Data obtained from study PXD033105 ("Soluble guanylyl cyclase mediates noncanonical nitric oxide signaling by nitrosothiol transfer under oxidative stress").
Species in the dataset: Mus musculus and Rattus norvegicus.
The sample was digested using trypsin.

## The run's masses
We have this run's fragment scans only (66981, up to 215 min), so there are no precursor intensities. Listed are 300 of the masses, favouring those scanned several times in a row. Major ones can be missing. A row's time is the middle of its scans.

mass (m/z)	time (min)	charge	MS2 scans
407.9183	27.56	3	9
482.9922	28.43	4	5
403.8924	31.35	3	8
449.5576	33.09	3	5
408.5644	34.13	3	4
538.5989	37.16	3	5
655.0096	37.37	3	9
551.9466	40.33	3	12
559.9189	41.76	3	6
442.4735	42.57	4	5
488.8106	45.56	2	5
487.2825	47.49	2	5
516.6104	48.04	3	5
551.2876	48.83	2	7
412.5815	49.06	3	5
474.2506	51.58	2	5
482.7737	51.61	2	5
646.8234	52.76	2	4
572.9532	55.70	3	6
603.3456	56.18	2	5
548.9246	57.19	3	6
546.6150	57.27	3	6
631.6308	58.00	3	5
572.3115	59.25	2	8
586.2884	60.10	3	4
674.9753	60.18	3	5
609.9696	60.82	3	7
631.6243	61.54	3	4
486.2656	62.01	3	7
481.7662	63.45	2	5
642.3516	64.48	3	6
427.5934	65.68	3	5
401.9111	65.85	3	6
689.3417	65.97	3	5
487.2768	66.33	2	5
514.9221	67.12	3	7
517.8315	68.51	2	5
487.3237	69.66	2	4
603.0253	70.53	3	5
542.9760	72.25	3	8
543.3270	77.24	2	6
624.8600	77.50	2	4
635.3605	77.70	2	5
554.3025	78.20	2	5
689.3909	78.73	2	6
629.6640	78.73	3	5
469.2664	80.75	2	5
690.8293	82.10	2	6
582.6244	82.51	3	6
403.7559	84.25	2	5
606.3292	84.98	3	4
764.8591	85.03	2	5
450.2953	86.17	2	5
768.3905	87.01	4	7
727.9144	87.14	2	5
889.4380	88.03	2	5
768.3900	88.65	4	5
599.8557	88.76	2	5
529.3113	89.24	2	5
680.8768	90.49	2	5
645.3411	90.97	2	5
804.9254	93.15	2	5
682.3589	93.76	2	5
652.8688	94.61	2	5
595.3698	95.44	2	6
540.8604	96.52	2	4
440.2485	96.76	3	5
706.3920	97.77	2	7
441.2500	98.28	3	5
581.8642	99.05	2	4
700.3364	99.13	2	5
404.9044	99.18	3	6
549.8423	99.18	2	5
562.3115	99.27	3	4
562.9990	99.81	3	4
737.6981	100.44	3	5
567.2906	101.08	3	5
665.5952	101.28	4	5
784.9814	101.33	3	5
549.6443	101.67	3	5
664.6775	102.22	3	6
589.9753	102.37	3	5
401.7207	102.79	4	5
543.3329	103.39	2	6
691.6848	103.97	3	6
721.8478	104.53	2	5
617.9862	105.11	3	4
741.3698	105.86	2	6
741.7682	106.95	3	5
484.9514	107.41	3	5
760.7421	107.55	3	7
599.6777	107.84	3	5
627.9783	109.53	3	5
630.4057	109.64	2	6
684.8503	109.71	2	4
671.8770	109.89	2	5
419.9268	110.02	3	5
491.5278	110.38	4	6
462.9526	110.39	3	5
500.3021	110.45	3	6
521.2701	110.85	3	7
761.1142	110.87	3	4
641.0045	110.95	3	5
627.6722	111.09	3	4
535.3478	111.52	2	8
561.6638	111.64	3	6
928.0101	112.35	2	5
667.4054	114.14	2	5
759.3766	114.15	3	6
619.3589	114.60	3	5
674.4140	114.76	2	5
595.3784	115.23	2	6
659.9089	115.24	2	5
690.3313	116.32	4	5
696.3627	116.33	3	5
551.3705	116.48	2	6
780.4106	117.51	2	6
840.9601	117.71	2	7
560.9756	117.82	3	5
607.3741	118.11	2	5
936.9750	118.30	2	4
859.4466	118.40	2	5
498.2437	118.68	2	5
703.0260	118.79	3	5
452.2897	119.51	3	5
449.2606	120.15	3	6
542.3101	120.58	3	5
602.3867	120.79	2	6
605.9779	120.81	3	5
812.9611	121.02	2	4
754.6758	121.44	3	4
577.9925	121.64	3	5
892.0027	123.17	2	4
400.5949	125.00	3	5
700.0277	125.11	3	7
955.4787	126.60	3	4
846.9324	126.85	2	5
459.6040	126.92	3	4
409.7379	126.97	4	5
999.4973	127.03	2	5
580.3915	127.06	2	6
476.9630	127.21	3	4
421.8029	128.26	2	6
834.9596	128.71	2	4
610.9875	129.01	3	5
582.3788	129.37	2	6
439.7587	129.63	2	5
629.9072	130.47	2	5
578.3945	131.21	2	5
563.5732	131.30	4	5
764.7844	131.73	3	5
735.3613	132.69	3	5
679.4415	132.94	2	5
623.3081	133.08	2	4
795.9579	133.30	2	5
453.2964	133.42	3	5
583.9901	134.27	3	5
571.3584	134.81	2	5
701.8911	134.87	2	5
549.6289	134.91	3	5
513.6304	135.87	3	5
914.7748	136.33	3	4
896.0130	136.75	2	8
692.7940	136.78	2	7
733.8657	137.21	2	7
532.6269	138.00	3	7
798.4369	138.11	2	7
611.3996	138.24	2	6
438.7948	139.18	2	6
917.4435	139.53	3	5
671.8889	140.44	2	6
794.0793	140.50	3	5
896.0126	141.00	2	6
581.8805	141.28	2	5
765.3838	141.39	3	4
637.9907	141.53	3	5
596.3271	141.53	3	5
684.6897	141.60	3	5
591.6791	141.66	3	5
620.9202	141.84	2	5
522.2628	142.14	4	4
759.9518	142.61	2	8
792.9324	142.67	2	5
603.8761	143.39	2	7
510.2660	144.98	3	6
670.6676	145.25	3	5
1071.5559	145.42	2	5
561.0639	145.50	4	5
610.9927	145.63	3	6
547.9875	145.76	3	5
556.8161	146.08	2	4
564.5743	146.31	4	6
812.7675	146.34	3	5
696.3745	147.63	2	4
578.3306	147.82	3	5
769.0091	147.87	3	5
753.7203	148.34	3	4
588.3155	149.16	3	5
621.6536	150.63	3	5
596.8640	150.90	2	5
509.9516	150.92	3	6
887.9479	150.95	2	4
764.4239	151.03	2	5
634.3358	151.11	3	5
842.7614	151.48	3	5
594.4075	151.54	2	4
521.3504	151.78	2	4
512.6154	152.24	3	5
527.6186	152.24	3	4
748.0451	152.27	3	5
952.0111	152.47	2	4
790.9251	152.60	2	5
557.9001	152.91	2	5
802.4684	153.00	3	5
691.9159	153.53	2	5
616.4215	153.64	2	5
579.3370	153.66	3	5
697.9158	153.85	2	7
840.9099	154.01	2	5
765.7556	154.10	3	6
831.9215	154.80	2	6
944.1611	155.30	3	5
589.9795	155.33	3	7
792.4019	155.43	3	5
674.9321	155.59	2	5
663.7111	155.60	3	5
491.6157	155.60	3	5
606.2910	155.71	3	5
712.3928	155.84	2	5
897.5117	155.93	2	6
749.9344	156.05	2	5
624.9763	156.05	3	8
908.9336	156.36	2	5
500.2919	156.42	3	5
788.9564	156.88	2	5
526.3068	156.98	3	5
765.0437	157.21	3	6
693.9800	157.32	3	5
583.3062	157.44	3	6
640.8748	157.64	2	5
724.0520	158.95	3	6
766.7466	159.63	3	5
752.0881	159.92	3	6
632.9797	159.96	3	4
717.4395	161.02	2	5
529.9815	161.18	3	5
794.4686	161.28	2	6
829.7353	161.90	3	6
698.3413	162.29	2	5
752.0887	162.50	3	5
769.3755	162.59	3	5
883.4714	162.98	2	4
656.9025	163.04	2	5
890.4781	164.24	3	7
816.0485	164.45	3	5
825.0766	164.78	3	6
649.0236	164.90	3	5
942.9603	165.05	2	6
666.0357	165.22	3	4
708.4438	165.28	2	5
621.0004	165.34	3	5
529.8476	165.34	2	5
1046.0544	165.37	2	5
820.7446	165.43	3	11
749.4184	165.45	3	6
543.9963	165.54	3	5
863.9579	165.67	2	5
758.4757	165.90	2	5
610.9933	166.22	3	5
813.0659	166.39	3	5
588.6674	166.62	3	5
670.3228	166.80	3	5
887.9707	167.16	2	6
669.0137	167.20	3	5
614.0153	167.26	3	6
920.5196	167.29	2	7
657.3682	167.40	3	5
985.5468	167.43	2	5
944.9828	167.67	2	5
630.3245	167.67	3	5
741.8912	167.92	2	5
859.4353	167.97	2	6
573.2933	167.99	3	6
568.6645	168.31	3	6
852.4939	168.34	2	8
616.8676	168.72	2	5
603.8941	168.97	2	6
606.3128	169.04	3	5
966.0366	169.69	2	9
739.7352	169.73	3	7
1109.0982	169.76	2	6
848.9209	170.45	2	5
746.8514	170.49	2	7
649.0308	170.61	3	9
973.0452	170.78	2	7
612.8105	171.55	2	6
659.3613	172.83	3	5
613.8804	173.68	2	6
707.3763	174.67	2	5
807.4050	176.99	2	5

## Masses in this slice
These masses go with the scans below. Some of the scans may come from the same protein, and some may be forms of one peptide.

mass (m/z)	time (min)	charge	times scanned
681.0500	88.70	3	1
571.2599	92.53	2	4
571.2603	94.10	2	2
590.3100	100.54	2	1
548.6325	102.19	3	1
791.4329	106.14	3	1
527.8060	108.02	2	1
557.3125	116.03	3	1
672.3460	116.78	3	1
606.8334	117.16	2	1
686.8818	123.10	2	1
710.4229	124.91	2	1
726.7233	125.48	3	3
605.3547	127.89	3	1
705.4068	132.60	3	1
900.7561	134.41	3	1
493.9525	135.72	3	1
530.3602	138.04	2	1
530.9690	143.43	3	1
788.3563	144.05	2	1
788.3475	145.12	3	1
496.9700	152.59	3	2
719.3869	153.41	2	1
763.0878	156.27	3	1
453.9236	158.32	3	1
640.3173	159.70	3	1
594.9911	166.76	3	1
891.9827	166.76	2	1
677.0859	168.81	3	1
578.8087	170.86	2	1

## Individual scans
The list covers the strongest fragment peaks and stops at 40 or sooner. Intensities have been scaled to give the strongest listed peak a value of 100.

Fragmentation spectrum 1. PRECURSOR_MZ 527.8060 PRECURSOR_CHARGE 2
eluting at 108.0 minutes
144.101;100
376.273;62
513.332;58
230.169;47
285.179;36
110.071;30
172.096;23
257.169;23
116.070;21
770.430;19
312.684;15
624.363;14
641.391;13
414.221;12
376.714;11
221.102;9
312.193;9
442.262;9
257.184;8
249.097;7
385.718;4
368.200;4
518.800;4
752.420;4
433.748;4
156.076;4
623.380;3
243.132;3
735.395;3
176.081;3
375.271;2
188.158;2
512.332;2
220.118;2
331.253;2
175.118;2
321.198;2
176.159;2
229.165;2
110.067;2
Annotation: no ion series assigned
Proposed peptide: unassigned

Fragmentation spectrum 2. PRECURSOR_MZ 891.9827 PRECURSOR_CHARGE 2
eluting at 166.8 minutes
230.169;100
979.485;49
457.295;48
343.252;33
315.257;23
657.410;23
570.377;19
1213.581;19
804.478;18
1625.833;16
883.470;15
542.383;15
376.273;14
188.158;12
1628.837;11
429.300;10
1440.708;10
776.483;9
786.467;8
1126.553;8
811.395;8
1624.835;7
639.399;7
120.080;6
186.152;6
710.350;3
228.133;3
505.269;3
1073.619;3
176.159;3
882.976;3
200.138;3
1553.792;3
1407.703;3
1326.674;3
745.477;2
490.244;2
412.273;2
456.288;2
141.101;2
Annotation:
376.27 y1
710.35 y4
811.40 y5
979.49 y7
490.24 y7^2
1126.55 y8
1213.58 y9
1326.67 y10
1440.71 y11
343.25 b1
457.30 b2
570.38 b3
657.41 b4
804.48 b5
1073.62 b8
639.40 b4-H2O
786.47 b5-H2O
315.26 a1
429.30 a2
542.38 a3
776.48 a5
882.98 precursor-H2O^2
883.47 precursor-NH3^2
200.14 internal NI-CO
228.13 internal NI
120.08 immonium F
230.17 intact tag
Proposed peptide: (tmt)-LNISFPATGC(mmts)QK(tmt)
Match probability: 99%

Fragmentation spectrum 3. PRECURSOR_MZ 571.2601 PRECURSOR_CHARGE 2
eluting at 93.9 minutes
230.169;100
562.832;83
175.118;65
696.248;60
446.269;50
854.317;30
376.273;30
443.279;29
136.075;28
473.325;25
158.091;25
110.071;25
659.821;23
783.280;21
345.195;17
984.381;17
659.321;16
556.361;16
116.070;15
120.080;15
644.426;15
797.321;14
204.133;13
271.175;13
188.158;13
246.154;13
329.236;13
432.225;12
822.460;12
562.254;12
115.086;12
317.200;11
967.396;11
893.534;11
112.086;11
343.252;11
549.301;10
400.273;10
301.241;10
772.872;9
Annotation:
175.12 y1
446.27 y4
797.32 y7
345.20 b1
432.23 b2
696.25 b4
783.28 b5
854.32 b6
967.40 b7
158.09 y1-NH3
271.18 y2-NH3
317.20 a1
562.25 precursor-H2O^2
112.09 immonium R-NH3
230.17 intact tag
Proposed peptide: (tmt)-DSC(mmts)DSALR
Match probability: 98%

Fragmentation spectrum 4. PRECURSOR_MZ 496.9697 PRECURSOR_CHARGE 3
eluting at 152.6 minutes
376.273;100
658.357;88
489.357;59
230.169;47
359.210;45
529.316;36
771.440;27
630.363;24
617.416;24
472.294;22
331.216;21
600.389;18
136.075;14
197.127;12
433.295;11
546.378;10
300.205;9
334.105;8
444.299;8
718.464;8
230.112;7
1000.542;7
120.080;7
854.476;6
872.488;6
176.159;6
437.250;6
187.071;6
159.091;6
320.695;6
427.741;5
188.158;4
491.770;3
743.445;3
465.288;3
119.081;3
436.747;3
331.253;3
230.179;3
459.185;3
Annotation:
376.27 y1
489.36 y2
617.42 y3
718.46 y4
359.21 b1
472.29 b2
529.32 b3
658.36 b4
771.44 b5
872.49 b6
1000.54 b7
600.39 y3-NH3
854.48 b6-H2O
331.22 a1
444.30 a2
630.36 a4
743.45 a5
187.07 internal GE
230.11 internal TQ
230.17 intact tag
Proposed peptide: (tmt)-EIGELTQLK(tmt)
Match probability: 99%

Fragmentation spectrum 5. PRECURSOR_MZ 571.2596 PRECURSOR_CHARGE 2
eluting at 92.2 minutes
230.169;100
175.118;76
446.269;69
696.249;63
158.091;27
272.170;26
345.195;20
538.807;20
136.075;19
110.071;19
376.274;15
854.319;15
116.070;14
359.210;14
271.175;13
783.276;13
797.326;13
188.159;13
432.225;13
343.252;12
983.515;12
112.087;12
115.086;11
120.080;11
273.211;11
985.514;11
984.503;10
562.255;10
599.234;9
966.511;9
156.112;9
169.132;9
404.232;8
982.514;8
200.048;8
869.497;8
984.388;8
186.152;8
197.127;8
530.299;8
Same precursor as scan 3, but 2 min earlier. Recurring here: that scan's b1, b2, b4, b5, b6, y1, y4 and y7.
Annotation:
175.12 y1
446.27 y4
797.33 y7
345.20 b1
432.23 b2
696.25 b4
783.28 b5
854.32 b6
158.09 y1-NH3
271.18 y2-NH3
404.23 a2
562.26 precursor-H2O^2
112.09 immonium R-NH3
230.17 intact tag
Proposed peptide: (tmt)-DSC(mmts)DSALR
Match probability: 99%

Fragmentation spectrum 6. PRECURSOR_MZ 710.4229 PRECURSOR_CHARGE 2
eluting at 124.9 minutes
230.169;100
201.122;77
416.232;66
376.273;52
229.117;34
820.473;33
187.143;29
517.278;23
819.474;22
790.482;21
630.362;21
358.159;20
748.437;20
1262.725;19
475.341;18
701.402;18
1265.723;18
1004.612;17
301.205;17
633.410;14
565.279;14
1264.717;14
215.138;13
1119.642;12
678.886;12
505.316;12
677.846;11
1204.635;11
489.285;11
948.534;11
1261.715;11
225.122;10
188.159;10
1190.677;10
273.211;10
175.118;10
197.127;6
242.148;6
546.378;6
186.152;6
Annotation:
376.27 y1
505.32 y2
790.48 y5
1004.61 y7
1119.64 y8
301.21 b1
416.23 b2
517.28 b3
630.36 b4
701.40 b5
273.21 a1
489.29 a3
230.17 intact tag
Proposed peptide: (tmt)-ADTIATIEK(tmt)
Match probability: 99%

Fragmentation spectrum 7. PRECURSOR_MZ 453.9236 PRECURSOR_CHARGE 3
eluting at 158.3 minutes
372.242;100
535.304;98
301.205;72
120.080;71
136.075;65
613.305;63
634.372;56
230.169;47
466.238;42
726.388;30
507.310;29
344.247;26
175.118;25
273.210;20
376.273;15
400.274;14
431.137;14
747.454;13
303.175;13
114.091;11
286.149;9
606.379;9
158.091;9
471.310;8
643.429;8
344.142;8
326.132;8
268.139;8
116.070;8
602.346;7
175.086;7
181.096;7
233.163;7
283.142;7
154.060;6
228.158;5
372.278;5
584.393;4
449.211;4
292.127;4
Annotation:
175.12 y1
303.18 y2
466.24 y3
613.31 y4
726.39 y5
301.21 b1
372.24 b2
535.30 b3
634.37 b4
747.45 b5
158.09 y1-NH3
286.15 y2-NH3
449.21 y3-NH3
273.21 a1
344.25 a2
507.31 a3
606.38 a4
292.13 internal YQ
120.08 immonium F
136.08 immonium Y
230.17 intact tag
Proposed peptide: (tmt)-AAYVLFYQR
Match probability: 99%

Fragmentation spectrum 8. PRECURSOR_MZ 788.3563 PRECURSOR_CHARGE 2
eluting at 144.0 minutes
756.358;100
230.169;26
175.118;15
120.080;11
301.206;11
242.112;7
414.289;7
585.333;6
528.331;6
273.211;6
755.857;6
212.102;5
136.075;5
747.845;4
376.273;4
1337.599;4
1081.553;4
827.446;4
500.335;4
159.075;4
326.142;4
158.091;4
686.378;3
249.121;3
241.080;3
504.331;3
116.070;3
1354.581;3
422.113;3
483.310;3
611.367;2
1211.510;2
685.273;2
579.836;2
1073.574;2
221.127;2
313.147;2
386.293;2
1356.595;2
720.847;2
Annotation:
175.12 y1
685.27 y5
301.21 b1
414.29 b2
528.33 b3
158.09 y1-NH3
422.11 y3-NH3
1211.51 y10-CH4SO
611.37 b4-CH4SO
827.45 b6-CH4SO
1073.57 b8-CH4SO
1337.60 b10-CH4SO
273.21 a1
386.29 a2
500.34 a3
756.36 precursor-CH4SO^2
120.08 immonium F
230.17 intact tag
Proposed peptide: (tmt)-ALNM(ox)SEFVC(mmts)DR
Match probability: 99%

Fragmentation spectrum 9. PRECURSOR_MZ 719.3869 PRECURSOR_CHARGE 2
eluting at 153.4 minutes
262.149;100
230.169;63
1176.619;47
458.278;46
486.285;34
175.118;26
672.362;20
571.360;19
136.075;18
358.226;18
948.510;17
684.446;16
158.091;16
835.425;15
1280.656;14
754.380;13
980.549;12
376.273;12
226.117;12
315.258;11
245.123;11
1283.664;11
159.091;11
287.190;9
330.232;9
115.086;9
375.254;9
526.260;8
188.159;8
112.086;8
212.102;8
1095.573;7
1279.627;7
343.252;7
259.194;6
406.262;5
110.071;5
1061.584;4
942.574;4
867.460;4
Annotation:
175.12 y1
262.15 y2
287.19 b1
358.23 b2
486.29 b3
672.36 b4
835.43 b5
948.51 b6
1061.58 b7
1176.62 b8
158.09 y1-NH3
245.12 y2-NH3
259.19 a1
330.23 a2
112.09 immonium R-NH3
136.08 immonium Y
159.09 immonium W
230.17 intact tag
Proposed peptide: (tmt)-GAQWYLIDSR
Match probability: 99%

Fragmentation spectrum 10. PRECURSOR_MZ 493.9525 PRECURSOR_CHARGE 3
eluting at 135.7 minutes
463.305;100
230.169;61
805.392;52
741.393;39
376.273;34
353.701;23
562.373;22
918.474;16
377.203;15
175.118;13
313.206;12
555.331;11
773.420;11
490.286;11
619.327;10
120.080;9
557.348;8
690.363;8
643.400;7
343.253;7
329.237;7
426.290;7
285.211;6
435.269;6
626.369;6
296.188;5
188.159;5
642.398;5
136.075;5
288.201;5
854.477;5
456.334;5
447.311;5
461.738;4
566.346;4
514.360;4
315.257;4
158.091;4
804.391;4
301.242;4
Annotation:
376.27 y1
463.31 y2
562.37 y3
377.20 b1
490.29 b2
619.33 b3
690.36 b4
805.39 b5
918.47 b6
426.29 b2-CH4SO
555.33 b3-CH4SO
626.37 b4-CH4SO
741.39 b5-CH4SO
854.48 b6-CH4SO
230.17 intact tag
Proposed peptide: (tmt)-M(ox)LEADLVSK(tmt)
Match probability: 99%

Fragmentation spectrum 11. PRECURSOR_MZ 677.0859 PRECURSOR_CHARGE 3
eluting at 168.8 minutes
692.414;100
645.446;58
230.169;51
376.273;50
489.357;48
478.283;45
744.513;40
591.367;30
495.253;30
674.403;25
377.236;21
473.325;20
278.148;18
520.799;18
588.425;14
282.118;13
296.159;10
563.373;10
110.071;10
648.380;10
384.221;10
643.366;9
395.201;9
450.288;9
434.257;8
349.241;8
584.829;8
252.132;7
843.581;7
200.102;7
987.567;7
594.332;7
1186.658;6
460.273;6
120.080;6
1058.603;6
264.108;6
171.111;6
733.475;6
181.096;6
Annotation:
376.27 y1
489.36 y2
588.43 y3
645.45 y4
744.51 y5
843.58 y6
377.24 b1
478.28 b2
591.37 b3
692.41 b4
987.57 b7
1058.60 b8
1186.66 b9
460.27 b2-H2O
674.40 b4-H2O
349.24 a1
450.29 a2
563.37 a3
200.10 internal AQ
278.15 internal TPP-H2O
296.16 internal TPP
384.22 internal QVVG
495.25 internal PPTAQ
120.08 immonium F
230.17 intact tag
Proposed peptide: (tmt)-FTITPPTAQVVGVLK(tmt)
Match probability: 99%

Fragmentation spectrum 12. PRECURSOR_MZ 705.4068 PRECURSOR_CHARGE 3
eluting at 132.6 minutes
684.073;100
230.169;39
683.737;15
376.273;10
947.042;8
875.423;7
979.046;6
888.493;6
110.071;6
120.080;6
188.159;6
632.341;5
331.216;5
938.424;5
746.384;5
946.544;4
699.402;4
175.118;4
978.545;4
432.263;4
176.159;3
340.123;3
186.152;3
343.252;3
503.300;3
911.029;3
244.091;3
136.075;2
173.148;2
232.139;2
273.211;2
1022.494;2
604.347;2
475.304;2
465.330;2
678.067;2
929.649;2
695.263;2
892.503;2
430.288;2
Annotation:
376.27 y1
892.50 y11^2
331.22 b1
432.26 b2
503.30 b3
632.34 b4
746.38 b5
875.42 b6
1022.49 b7
929.65 y4-CH4SO
475.30 a3
604.35 a4
684.07 precursor-CH4SO^3
699.40 precursor-H2O^3
120.08 immonium F
230.17 intact tag
Proposed peptide: (tmt)-TTAENEFVM(ox)LK(tmt)K(tmt)
Match probability: 99%

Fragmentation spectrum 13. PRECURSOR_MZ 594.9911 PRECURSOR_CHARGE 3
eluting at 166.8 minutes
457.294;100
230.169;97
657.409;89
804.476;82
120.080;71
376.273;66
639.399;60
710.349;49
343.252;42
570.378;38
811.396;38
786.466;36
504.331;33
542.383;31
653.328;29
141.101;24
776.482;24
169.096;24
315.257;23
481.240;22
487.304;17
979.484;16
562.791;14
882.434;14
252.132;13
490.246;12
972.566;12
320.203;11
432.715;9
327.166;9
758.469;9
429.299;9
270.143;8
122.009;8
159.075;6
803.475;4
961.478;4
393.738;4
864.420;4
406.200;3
Same neutral mass as scan 2, at another charge and at about the same time. Shared peaks include that scan's b3, b4, b5, y1, y4, y5, y7 and y7^2.
Annotation:
376.27 y1
504.33 y2
653.33 y3
327.17 y3^2
710.35 y4
811.40 y5
406.20 y5^2
882.43 y6
979.48 y7
490.25 y7^2
343.25 b1
457.29 b2
570.38 b3
657.41 b4
804.48 b5
972.57 b7
487.30 y2-NH3
864.42 y6-H2O
432.72 y6-H2O^2
961.48 y7-H2O
481.24 y7-H2O^2
639.40 b4-H2O
786.47 b5-H2O
315.26 a1
429.30 a2
542.38 a3
776.48 a5
141.10 internal PA-CO
159.08 internal TG
169.10 internal PA
252.13 internal PAT-H2O
270.14 internal PAT
120.08 immonium F
230.17 intact tag
Proposed peptide: (tmt)-LNISFPATGC(mmts)QK(tmt)
Match probability: 99%

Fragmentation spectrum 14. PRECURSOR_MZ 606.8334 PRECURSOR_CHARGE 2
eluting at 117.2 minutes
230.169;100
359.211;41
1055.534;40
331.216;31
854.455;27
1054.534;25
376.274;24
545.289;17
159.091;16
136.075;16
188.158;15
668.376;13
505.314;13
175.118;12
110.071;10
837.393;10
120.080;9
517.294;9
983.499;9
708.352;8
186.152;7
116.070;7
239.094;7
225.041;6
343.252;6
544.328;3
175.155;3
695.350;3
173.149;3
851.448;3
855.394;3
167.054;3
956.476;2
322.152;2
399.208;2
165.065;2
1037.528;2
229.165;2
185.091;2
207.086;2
Annotation: no ion series assigned
Proposed peptide: unknown

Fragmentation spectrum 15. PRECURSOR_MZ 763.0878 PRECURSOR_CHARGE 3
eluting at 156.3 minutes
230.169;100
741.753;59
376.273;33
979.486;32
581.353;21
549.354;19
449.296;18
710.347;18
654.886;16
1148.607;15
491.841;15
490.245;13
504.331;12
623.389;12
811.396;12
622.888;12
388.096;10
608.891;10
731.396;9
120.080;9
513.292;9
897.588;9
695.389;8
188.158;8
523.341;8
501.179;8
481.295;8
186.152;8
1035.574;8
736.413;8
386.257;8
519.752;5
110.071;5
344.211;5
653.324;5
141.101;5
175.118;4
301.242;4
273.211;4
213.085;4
Compared with scan 13, this peptide measures about 504.29 Da heavier. Recurring here: scan 13's y1, y2, y3, y4, y5, y7 and y7^2.
Annotation:
376.27 y1
504.33 y2
653.32 y3
710.35 y4
811.40 y5
979.49 y7
490.25 y7^2
481.30 b4^2
581.35 b6^2
654.89 b7^2
897.59 b4-CH4SO
741.75 precursor-CH4SO^3
120.08 immonium F
230.17 intact tag
Proposed peptide: (tmt)-M(ox)K(tmt)LNISFPATGC(mmts)QK(tmt)
Match probability: 99%

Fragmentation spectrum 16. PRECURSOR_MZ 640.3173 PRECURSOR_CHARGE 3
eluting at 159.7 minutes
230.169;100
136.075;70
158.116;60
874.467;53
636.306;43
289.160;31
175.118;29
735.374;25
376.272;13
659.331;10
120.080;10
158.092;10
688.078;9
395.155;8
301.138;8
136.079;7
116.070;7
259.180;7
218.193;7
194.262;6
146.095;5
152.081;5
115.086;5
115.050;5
Annotation: no ion series assigned
Proposed peptide: no reliable match

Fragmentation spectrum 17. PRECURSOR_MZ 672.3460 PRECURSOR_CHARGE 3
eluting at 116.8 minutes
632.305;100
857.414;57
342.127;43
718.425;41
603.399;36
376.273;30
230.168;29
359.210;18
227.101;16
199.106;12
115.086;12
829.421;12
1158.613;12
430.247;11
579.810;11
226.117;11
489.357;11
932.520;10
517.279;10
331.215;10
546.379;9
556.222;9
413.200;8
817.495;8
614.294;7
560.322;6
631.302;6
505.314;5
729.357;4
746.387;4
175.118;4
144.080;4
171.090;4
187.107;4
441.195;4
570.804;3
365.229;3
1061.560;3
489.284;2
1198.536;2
Annotation:
376.27 y1
489.36 y2
546.38 y3
603.40 y4
718.43 y5
817.50 y6
932.52 y7
1061.56 y8
1158.61 y9
579.81 y9^2
359.21 b1
430.25 b2
517.28 b3
632.31 b4
729.36 b5
857.41 b6
1198.54 b9
570.80 y9-H2O^2
614.29 b4-H2O
331.22 a1
489.28 a3
829.42 a6
199.11 internal PE-CO
226.12 internal PQ
227.10 internal PE
342.13 internal PED
441.20 internal PEDV
556.22 internal PEDVD
230.17 intact tag
Proposed peptide: (tmt)-EASDPQPEDVDGGLK(tmt)
Match probability: 99%

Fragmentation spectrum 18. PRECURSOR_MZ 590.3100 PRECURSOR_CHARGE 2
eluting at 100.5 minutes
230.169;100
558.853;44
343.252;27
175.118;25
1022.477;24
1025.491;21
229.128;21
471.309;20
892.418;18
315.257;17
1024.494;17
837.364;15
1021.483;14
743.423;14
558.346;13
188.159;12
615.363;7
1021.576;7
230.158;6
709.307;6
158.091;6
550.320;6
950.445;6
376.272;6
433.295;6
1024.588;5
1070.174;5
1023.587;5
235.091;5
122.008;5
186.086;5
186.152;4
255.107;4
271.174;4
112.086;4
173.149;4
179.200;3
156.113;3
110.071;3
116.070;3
Annotation:
175.12 y1
709.31 y6
837.36 y7
343.25 b1
471.31 b2
558.35 b3
615.36 b4
743.42 b5
892.42 b6
158.09 y1-NH3
271.17 y2-NH3
315.26 a1
112.09 immonium R-NH3
230.17 intact tag
Proposed peptide: (tmt)-IQSGQC(mmts)LR
Match probability: 99%

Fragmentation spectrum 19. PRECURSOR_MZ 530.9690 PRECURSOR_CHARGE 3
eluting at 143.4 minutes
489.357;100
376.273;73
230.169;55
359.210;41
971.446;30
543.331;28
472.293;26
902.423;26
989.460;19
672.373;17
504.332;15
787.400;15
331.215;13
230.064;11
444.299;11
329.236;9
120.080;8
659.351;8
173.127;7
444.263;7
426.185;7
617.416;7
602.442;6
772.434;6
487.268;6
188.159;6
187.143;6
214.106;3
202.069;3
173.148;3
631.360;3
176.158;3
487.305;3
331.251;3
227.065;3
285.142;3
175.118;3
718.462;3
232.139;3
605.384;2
Annotation: no ion series assigned
Proposed peptide: none found

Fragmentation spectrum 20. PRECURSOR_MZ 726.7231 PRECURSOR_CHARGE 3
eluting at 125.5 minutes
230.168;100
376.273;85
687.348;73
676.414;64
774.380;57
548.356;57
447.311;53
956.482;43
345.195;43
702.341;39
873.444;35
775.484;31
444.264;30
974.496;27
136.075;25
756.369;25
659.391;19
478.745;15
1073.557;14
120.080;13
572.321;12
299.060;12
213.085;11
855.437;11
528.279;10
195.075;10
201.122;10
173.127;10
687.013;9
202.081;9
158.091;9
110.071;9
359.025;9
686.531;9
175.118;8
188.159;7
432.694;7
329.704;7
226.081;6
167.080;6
Annotation:
376.27 y1
447.31 y2
548.36 y3
676.41 y4
775.48 y5
345.20 b1
444.26 b2
572.32 b3
687.35 b4
774.38 b5
873.44 b6
974.50 b7
1073.56 b8
659.39 y4-NH3
329.70 y4-H2O^2
756.37 b5-H2O
855.44 b6-H2O
956.48 b7-H2O
173.13 internal VT-CO
201.12 internal VT
202.08 internal SN
230.17 intact tag
Proposed peptide: (tmt)-DVQDSVTVSNEVQTAK(tmt)
Match probability: 99%

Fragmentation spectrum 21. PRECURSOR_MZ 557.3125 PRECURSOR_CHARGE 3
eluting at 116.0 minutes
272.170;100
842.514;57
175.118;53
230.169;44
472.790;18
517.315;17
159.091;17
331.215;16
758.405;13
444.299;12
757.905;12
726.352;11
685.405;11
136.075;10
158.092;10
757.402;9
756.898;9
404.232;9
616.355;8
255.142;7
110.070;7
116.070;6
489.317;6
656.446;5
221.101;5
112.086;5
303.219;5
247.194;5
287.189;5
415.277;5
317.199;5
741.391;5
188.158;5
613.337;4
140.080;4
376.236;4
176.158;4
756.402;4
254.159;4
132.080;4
Annotation:
175.12 y1
613.34 y5
741.39 y6
317.20 b1
404.23 b2
517.32 b3
685.41 b5
158.09 y1-NH3
376.24 a2
489.32 a3
110.07 immonium H
112.09 immonium R-NH3
230.17 intact tag
Proposed peptide: (tmt)-SSLPAPFQTHISR
Match probability: 99%

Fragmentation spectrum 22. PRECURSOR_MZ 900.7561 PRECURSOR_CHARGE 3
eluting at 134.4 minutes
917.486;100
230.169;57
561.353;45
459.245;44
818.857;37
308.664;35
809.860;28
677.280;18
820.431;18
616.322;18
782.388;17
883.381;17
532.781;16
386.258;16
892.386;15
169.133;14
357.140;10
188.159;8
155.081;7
Annotation:
561.35 y4
820.43 y7
917.49 y8
459.25 y8^2
532.78 y9^2
616.32 b3
308.66 b3^2
677.28 b10^2
818.86 b13^2
892.39 b14^2
809.86 b13-H2O^2
883.38 b14-H2O^2
155.08 internal PG
357.14 internal PGSD
230.17 intact tag
Proposed peptide: (tmt)-RDDEC(mmts)PSTSSPVSFPGSDGGAK(tmt)
Match probability: 90%

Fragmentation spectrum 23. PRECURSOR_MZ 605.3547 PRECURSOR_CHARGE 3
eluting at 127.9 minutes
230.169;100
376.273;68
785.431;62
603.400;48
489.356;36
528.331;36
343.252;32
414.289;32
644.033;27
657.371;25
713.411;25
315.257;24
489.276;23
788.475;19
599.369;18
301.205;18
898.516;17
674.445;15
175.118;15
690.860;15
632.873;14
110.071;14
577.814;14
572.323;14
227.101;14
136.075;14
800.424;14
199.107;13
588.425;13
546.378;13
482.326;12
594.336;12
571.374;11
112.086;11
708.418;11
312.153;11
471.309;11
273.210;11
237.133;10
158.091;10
Annotation:
376.27 y1
489.36 y2
546.38 y3
603.40 y4
788.48 y6
343.25 b1
414.29 b2
528.33 b3
657.37 b4
785.43 b5
898.52 b6
315.26 a1
230.17 intact tag
Proposed peptide: (tmt)-LANEQIQNAGGLK(tmt)
Match probability: 99%

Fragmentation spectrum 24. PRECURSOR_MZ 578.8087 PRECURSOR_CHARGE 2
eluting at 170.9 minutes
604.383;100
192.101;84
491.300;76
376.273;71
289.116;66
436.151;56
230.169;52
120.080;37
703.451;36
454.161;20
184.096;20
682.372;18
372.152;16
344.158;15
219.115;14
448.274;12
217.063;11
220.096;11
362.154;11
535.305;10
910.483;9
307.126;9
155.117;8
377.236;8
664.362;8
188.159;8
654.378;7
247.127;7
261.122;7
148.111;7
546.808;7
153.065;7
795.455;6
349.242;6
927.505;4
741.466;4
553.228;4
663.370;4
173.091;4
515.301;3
Annotation:
376.27 y1
491.30 y2
604.38 y3
553.23 b4
120.08 immonium F
230.17 intact tag
Proposed peptide: (ac)-FYEALDK(tmt)
Match probability: 80%

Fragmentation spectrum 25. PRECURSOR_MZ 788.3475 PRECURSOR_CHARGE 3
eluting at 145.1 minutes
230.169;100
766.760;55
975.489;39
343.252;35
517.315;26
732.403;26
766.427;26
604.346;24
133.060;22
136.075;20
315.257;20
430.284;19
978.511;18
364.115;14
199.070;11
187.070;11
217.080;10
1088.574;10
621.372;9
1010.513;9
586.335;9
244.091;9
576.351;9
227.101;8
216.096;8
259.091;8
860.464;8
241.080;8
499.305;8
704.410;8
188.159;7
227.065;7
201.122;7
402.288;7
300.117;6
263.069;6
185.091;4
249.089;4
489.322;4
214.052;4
Annotation:
133.06 y1
343.25 b1
430.28 b2
517.32 b3
604.35 b4
732.40 b5
860.46 b6
975.49 b7
1088.57 b8
216.10 y2-H2O
217.08 y2-NH3
499.31 b3-H2O
586.34 b4-H2O
315.26 a1
402.29 a2
489.32 a3
576.35 a4
704.41 a5
187.07 internal GE
241.08 internal EE-H2O
244.09 internal QD
249.09 internal TM(ox)
259.09 internal EE
263.07 internal M(ox)D
364.12 internal TM(ox)D
136.08 immonium Y
230.17 intact tag
Proposed peptide: (tmt)-LSSSQQDLGEEEAYTM(ox)DTN
Match probability: 99%

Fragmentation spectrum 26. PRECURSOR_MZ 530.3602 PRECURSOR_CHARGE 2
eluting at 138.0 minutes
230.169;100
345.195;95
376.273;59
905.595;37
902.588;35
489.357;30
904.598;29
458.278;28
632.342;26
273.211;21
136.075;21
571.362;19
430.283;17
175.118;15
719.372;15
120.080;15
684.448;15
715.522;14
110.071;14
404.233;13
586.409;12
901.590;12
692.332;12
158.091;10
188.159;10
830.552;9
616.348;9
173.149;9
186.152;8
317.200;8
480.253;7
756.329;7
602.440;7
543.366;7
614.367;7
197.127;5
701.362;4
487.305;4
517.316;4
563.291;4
Annotation: no ion series assigned
Proposed peptide: unknown

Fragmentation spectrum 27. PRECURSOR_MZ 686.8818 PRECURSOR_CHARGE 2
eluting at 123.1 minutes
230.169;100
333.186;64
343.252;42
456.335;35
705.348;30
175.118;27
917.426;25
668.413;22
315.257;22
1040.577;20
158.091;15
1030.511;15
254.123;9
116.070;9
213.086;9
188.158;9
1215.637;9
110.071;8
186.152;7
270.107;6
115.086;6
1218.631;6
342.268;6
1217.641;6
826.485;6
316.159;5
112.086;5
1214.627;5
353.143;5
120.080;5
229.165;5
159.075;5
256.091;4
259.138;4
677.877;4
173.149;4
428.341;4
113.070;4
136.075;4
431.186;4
Annotation:
175.12 y1
333.19 y3
705.35 y7
917.43 y9
1030.51 y10
343.25 b1
456.34 b2
668.41 b4
826.49 b6
1040.58 b8
158.09 y1-NH3
259.14 y2-NH3
316.16 y3-NH3
431.19 y4-NH3
315.26 a1
428.34 a2
677.88 precursor-H2O^2
159.08 internal GT
213.09 internal PD
270.11 internal PDG
112.09 immonium R-NH3
230.17 intact tag
Proposed peptide: (tmt)-ILPDGTVDGTR
Match probability: 99%

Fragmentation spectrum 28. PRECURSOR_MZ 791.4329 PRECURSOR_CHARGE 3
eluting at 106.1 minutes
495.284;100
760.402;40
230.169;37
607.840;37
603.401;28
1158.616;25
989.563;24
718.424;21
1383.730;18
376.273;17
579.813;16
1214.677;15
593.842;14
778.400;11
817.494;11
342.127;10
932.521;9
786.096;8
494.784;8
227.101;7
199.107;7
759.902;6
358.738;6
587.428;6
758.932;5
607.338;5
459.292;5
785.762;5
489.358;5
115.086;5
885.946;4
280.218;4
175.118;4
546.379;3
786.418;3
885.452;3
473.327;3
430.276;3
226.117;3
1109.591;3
Compared with scan 17, this peptide measures about 357.26 Da heavier. The peaks in common include that scan's y2, y3, y4, y5, y6, y7, y9 and y9^2. Shifted by that mass: scan 17's b4 to 989.56 (b5 here), b6 to 1214.68 (b7 here).
Annotation:
376.27 y1
489.36 y2
546.38 y3
603.40 y4
718.42 y5
817.49 y6
932.52 y7
1158.62 y9
579.81 y9^2
1383.73 y11
587.43 b1
358.74 b2^2
989.56 b5
495.28 b5^2
1214.68 b7
607.84 b7^2
778.40 b10^2
885.45 b12^2
785.76 precursor-NH3^3
199.11 internal PE-CO
226.12 internal PQ
227.10 internal PE
342.13 internal PED
230.17 intact tag
786.10 precursor-NH3^3+i
885.95 b12^2+i
Proposed peptide: (tmt)-K(tmt)EASDPQPEDVDGGLK(tmt)
Match probability: 99%

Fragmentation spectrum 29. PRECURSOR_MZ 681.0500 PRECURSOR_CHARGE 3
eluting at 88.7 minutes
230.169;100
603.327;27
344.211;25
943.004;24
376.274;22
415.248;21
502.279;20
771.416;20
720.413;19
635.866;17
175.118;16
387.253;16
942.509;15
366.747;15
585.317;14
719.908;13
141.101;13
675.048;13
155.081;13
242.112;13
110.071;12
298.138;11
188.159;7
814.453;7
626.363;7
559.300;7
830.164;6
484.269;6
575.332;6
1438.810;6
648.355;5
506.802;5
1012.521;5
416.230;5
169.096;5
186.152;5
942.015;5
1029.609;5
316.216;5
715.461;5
Annotation:
376.27 y1
366.75 y4^2
635.87 y10^2
1438.81 y12
719.91 y12^2
344.21 b1
415.25 b2
502.28 b3
603.33 b4
771.42 b6
1012.52 b9
715.46 y4-NH3
506.80 y7-NH3^2
484.27 b3-H2O
585.32 b4-H2O
316.22 a1
387.25 a2
575.33 a4
675.05 precursor-H2O^3
141.10 internal PA-CO
155.08 internal PG
169.10 internal PA
242.11 internal PGS
298.14 internal PAE
230.17 intact tag
720.41 y12^2+i
Proposed peptide: (tmt)-NASTPAPGSPAESLRK(tmt)
Match probability: 99%

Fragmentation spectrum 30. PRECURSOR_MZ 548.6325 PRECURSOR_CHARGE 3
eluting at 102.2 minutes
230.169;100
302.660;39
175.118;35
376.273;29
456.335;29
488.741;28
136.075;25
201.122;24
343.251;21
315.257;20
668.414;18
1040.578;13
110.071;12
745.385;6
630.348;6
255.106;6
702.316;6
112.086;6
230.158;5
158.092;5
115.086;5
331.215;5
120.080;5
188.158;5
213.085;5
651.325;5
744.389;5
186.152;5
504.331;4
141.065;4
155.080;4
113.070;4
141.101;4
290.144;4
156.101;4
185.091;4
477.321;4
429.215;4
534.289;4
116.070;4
Compared with scan 27, this peptide measures about 271.13 Da heavier. The peaks in common include that scan's b1, b2, b4, b8 and y1.
Annotation:
175.12 y1
290.14 y2
302.66 y5^2
488.74 y9^2
651.33 y12^2
343.25 b1
456.34 b2
668.41 b4
1040.58 b8
158.09 y1-NH3
429.22 y3-NH3
702.32 y6-NH3
315.26 a1
185.09 internal PD-CO
201.12 internal TV
213.09 internal PD
112.09 immonium R-NH3
230.17 intact tag
Proposed peptide: (tmt)-ILPDGTVDGTRDR
Match probability: 99%

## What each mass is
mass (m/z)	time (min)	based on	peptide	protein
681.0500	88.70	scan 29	(tmt)-NASTPAPGSPAESLRK(tmt)	Tdrd7
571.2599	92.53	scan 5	(tmt)-DSC(mmts)DSALR	Capza1
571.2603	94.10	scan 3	(tmt)-DSC(mmts)DSALR	Capza1
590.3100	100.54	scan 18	(tmt)-IQSGQC(mmts)LR	Smu1
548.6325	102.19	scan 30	(tmt)-ILPDGTVDGTRDR	Fgf1
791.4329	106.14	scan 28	(tmt)-K(tmt)EASDPQPEDVDGGLK(tmt)	Capza1
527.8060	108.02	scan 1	unlabelled	-
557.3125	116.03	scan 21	(tmt)-SSLPAPFQTHISR	Tdrd7
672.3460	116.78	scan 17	(tmt)-EASDPQPEDVDGGLK(tmt)	Capza1
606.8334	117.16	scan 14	unlabelled	-
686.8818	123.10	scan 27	(tmt)-ILPDGTVDGTR	Fgf1
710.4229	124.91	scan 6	(tmt)-ADTIATIEK(tmt)	Usp4
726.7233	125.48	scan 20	(tmt)-DVQDSVTVSNEVQTAK(tmt)	Capza1
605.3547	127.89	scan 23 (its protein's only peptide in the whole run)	(tmt)-LANEQIQNAGGLK(tmt)	Antxr2 (rests on one peptide)
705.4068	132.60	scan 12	(tmt)-TTAENEFVM(ox)LK(tmt)K(tmt)	Krt5 of Rattus norvegicus (or a close relative), a contaminant
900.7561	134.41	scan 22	(tmt)-RDDEC(mmts)PSTSSPVSFPGSDGGAK(tmt)	Usp4
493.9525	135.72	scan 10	(tmt)-M(ox)LEADLVSK(tmt)	Tdrd7
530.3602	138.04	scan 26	unlabelled	-
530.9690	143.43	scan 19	unlabelled	-
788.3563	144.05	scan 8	(tmt)-ALNM(ox)SEFVC(mmts)DR	Usp4
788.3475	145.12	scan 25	(tmt)-LSSSQQDLGEEEAYTM(ox)DTN	Usp4
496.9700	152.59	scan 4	(tmt)-EIGELTQLK(tmt)	Rsu1
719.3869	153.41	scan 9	(tmt)-GAQWYLIDSR	Usp4
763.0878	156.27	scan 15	(tmt)-M(ox)K(tmt)LNISFPATGC(mmts)QK(tmt)	Rps6
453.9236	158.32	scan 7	(tmt)-AAYVLFYQR	Usp4 (or a close relative)
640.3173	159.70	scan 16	unlabelled	-
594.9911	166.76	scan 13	(tmt)-LNISFPATGC(mmts)QK(tmt)	Rps6
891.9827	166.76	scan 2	(tmt)-LNISFPATGC(mmts)QK(tmt)	Rps6
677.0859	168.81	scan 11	(tmt)-FTITPPTAQVVGVLK(tmt)	Capza1
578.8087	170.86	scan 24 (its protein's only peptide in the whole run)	(ac)-FYEALDK(tmt) (uncertain)	Acsbg1, if the peptide is right (rests on one peptide)

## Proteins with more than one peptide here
- Scans 2, 13 and 15: 2 peptides of Small ribosomal subunit protein eS6 (Rps6, P62755, Rattus norvegicus). These scans cover residues 1-14 of its 249 residues.
- Scans 3, 5, 11, 17, 20 and 28: 5 peptides of F-actin-capping protein subunit alpha-1 (Capza1, B2GUZ5, Rattus norvegicus). These scans cover residues 103-118, 122-129, 179-193 and 211-226 of its 286 residues.
- Scans 6, 7, 8, 9, 22 and 25: 6 peptides of Ubiquitin carboxyl-terminal hydrolase 4 (Usp4, B2GUZ1, Rattus norvegicus). These scans cover residues 31-40, 159-167, 846-856 and 912-961 of its 961 residues. 1 of the peptides could also come from a close relative.
- Scans 10, 21 and 29: 3 peptides of Tudor domain-containing protein 7 (Tdrd7, Q9R1R4, Rattus norvegicus). These scans cover residues 1-9, 209-221 and 879-894 of its 1113 residues.
- Scans 27 and 30: 2 peptides of Fibroblast growth factor 1 (Fgf1, P61149, Rattus norvegicus). These scans cover residues 40-52 of its 155 residues.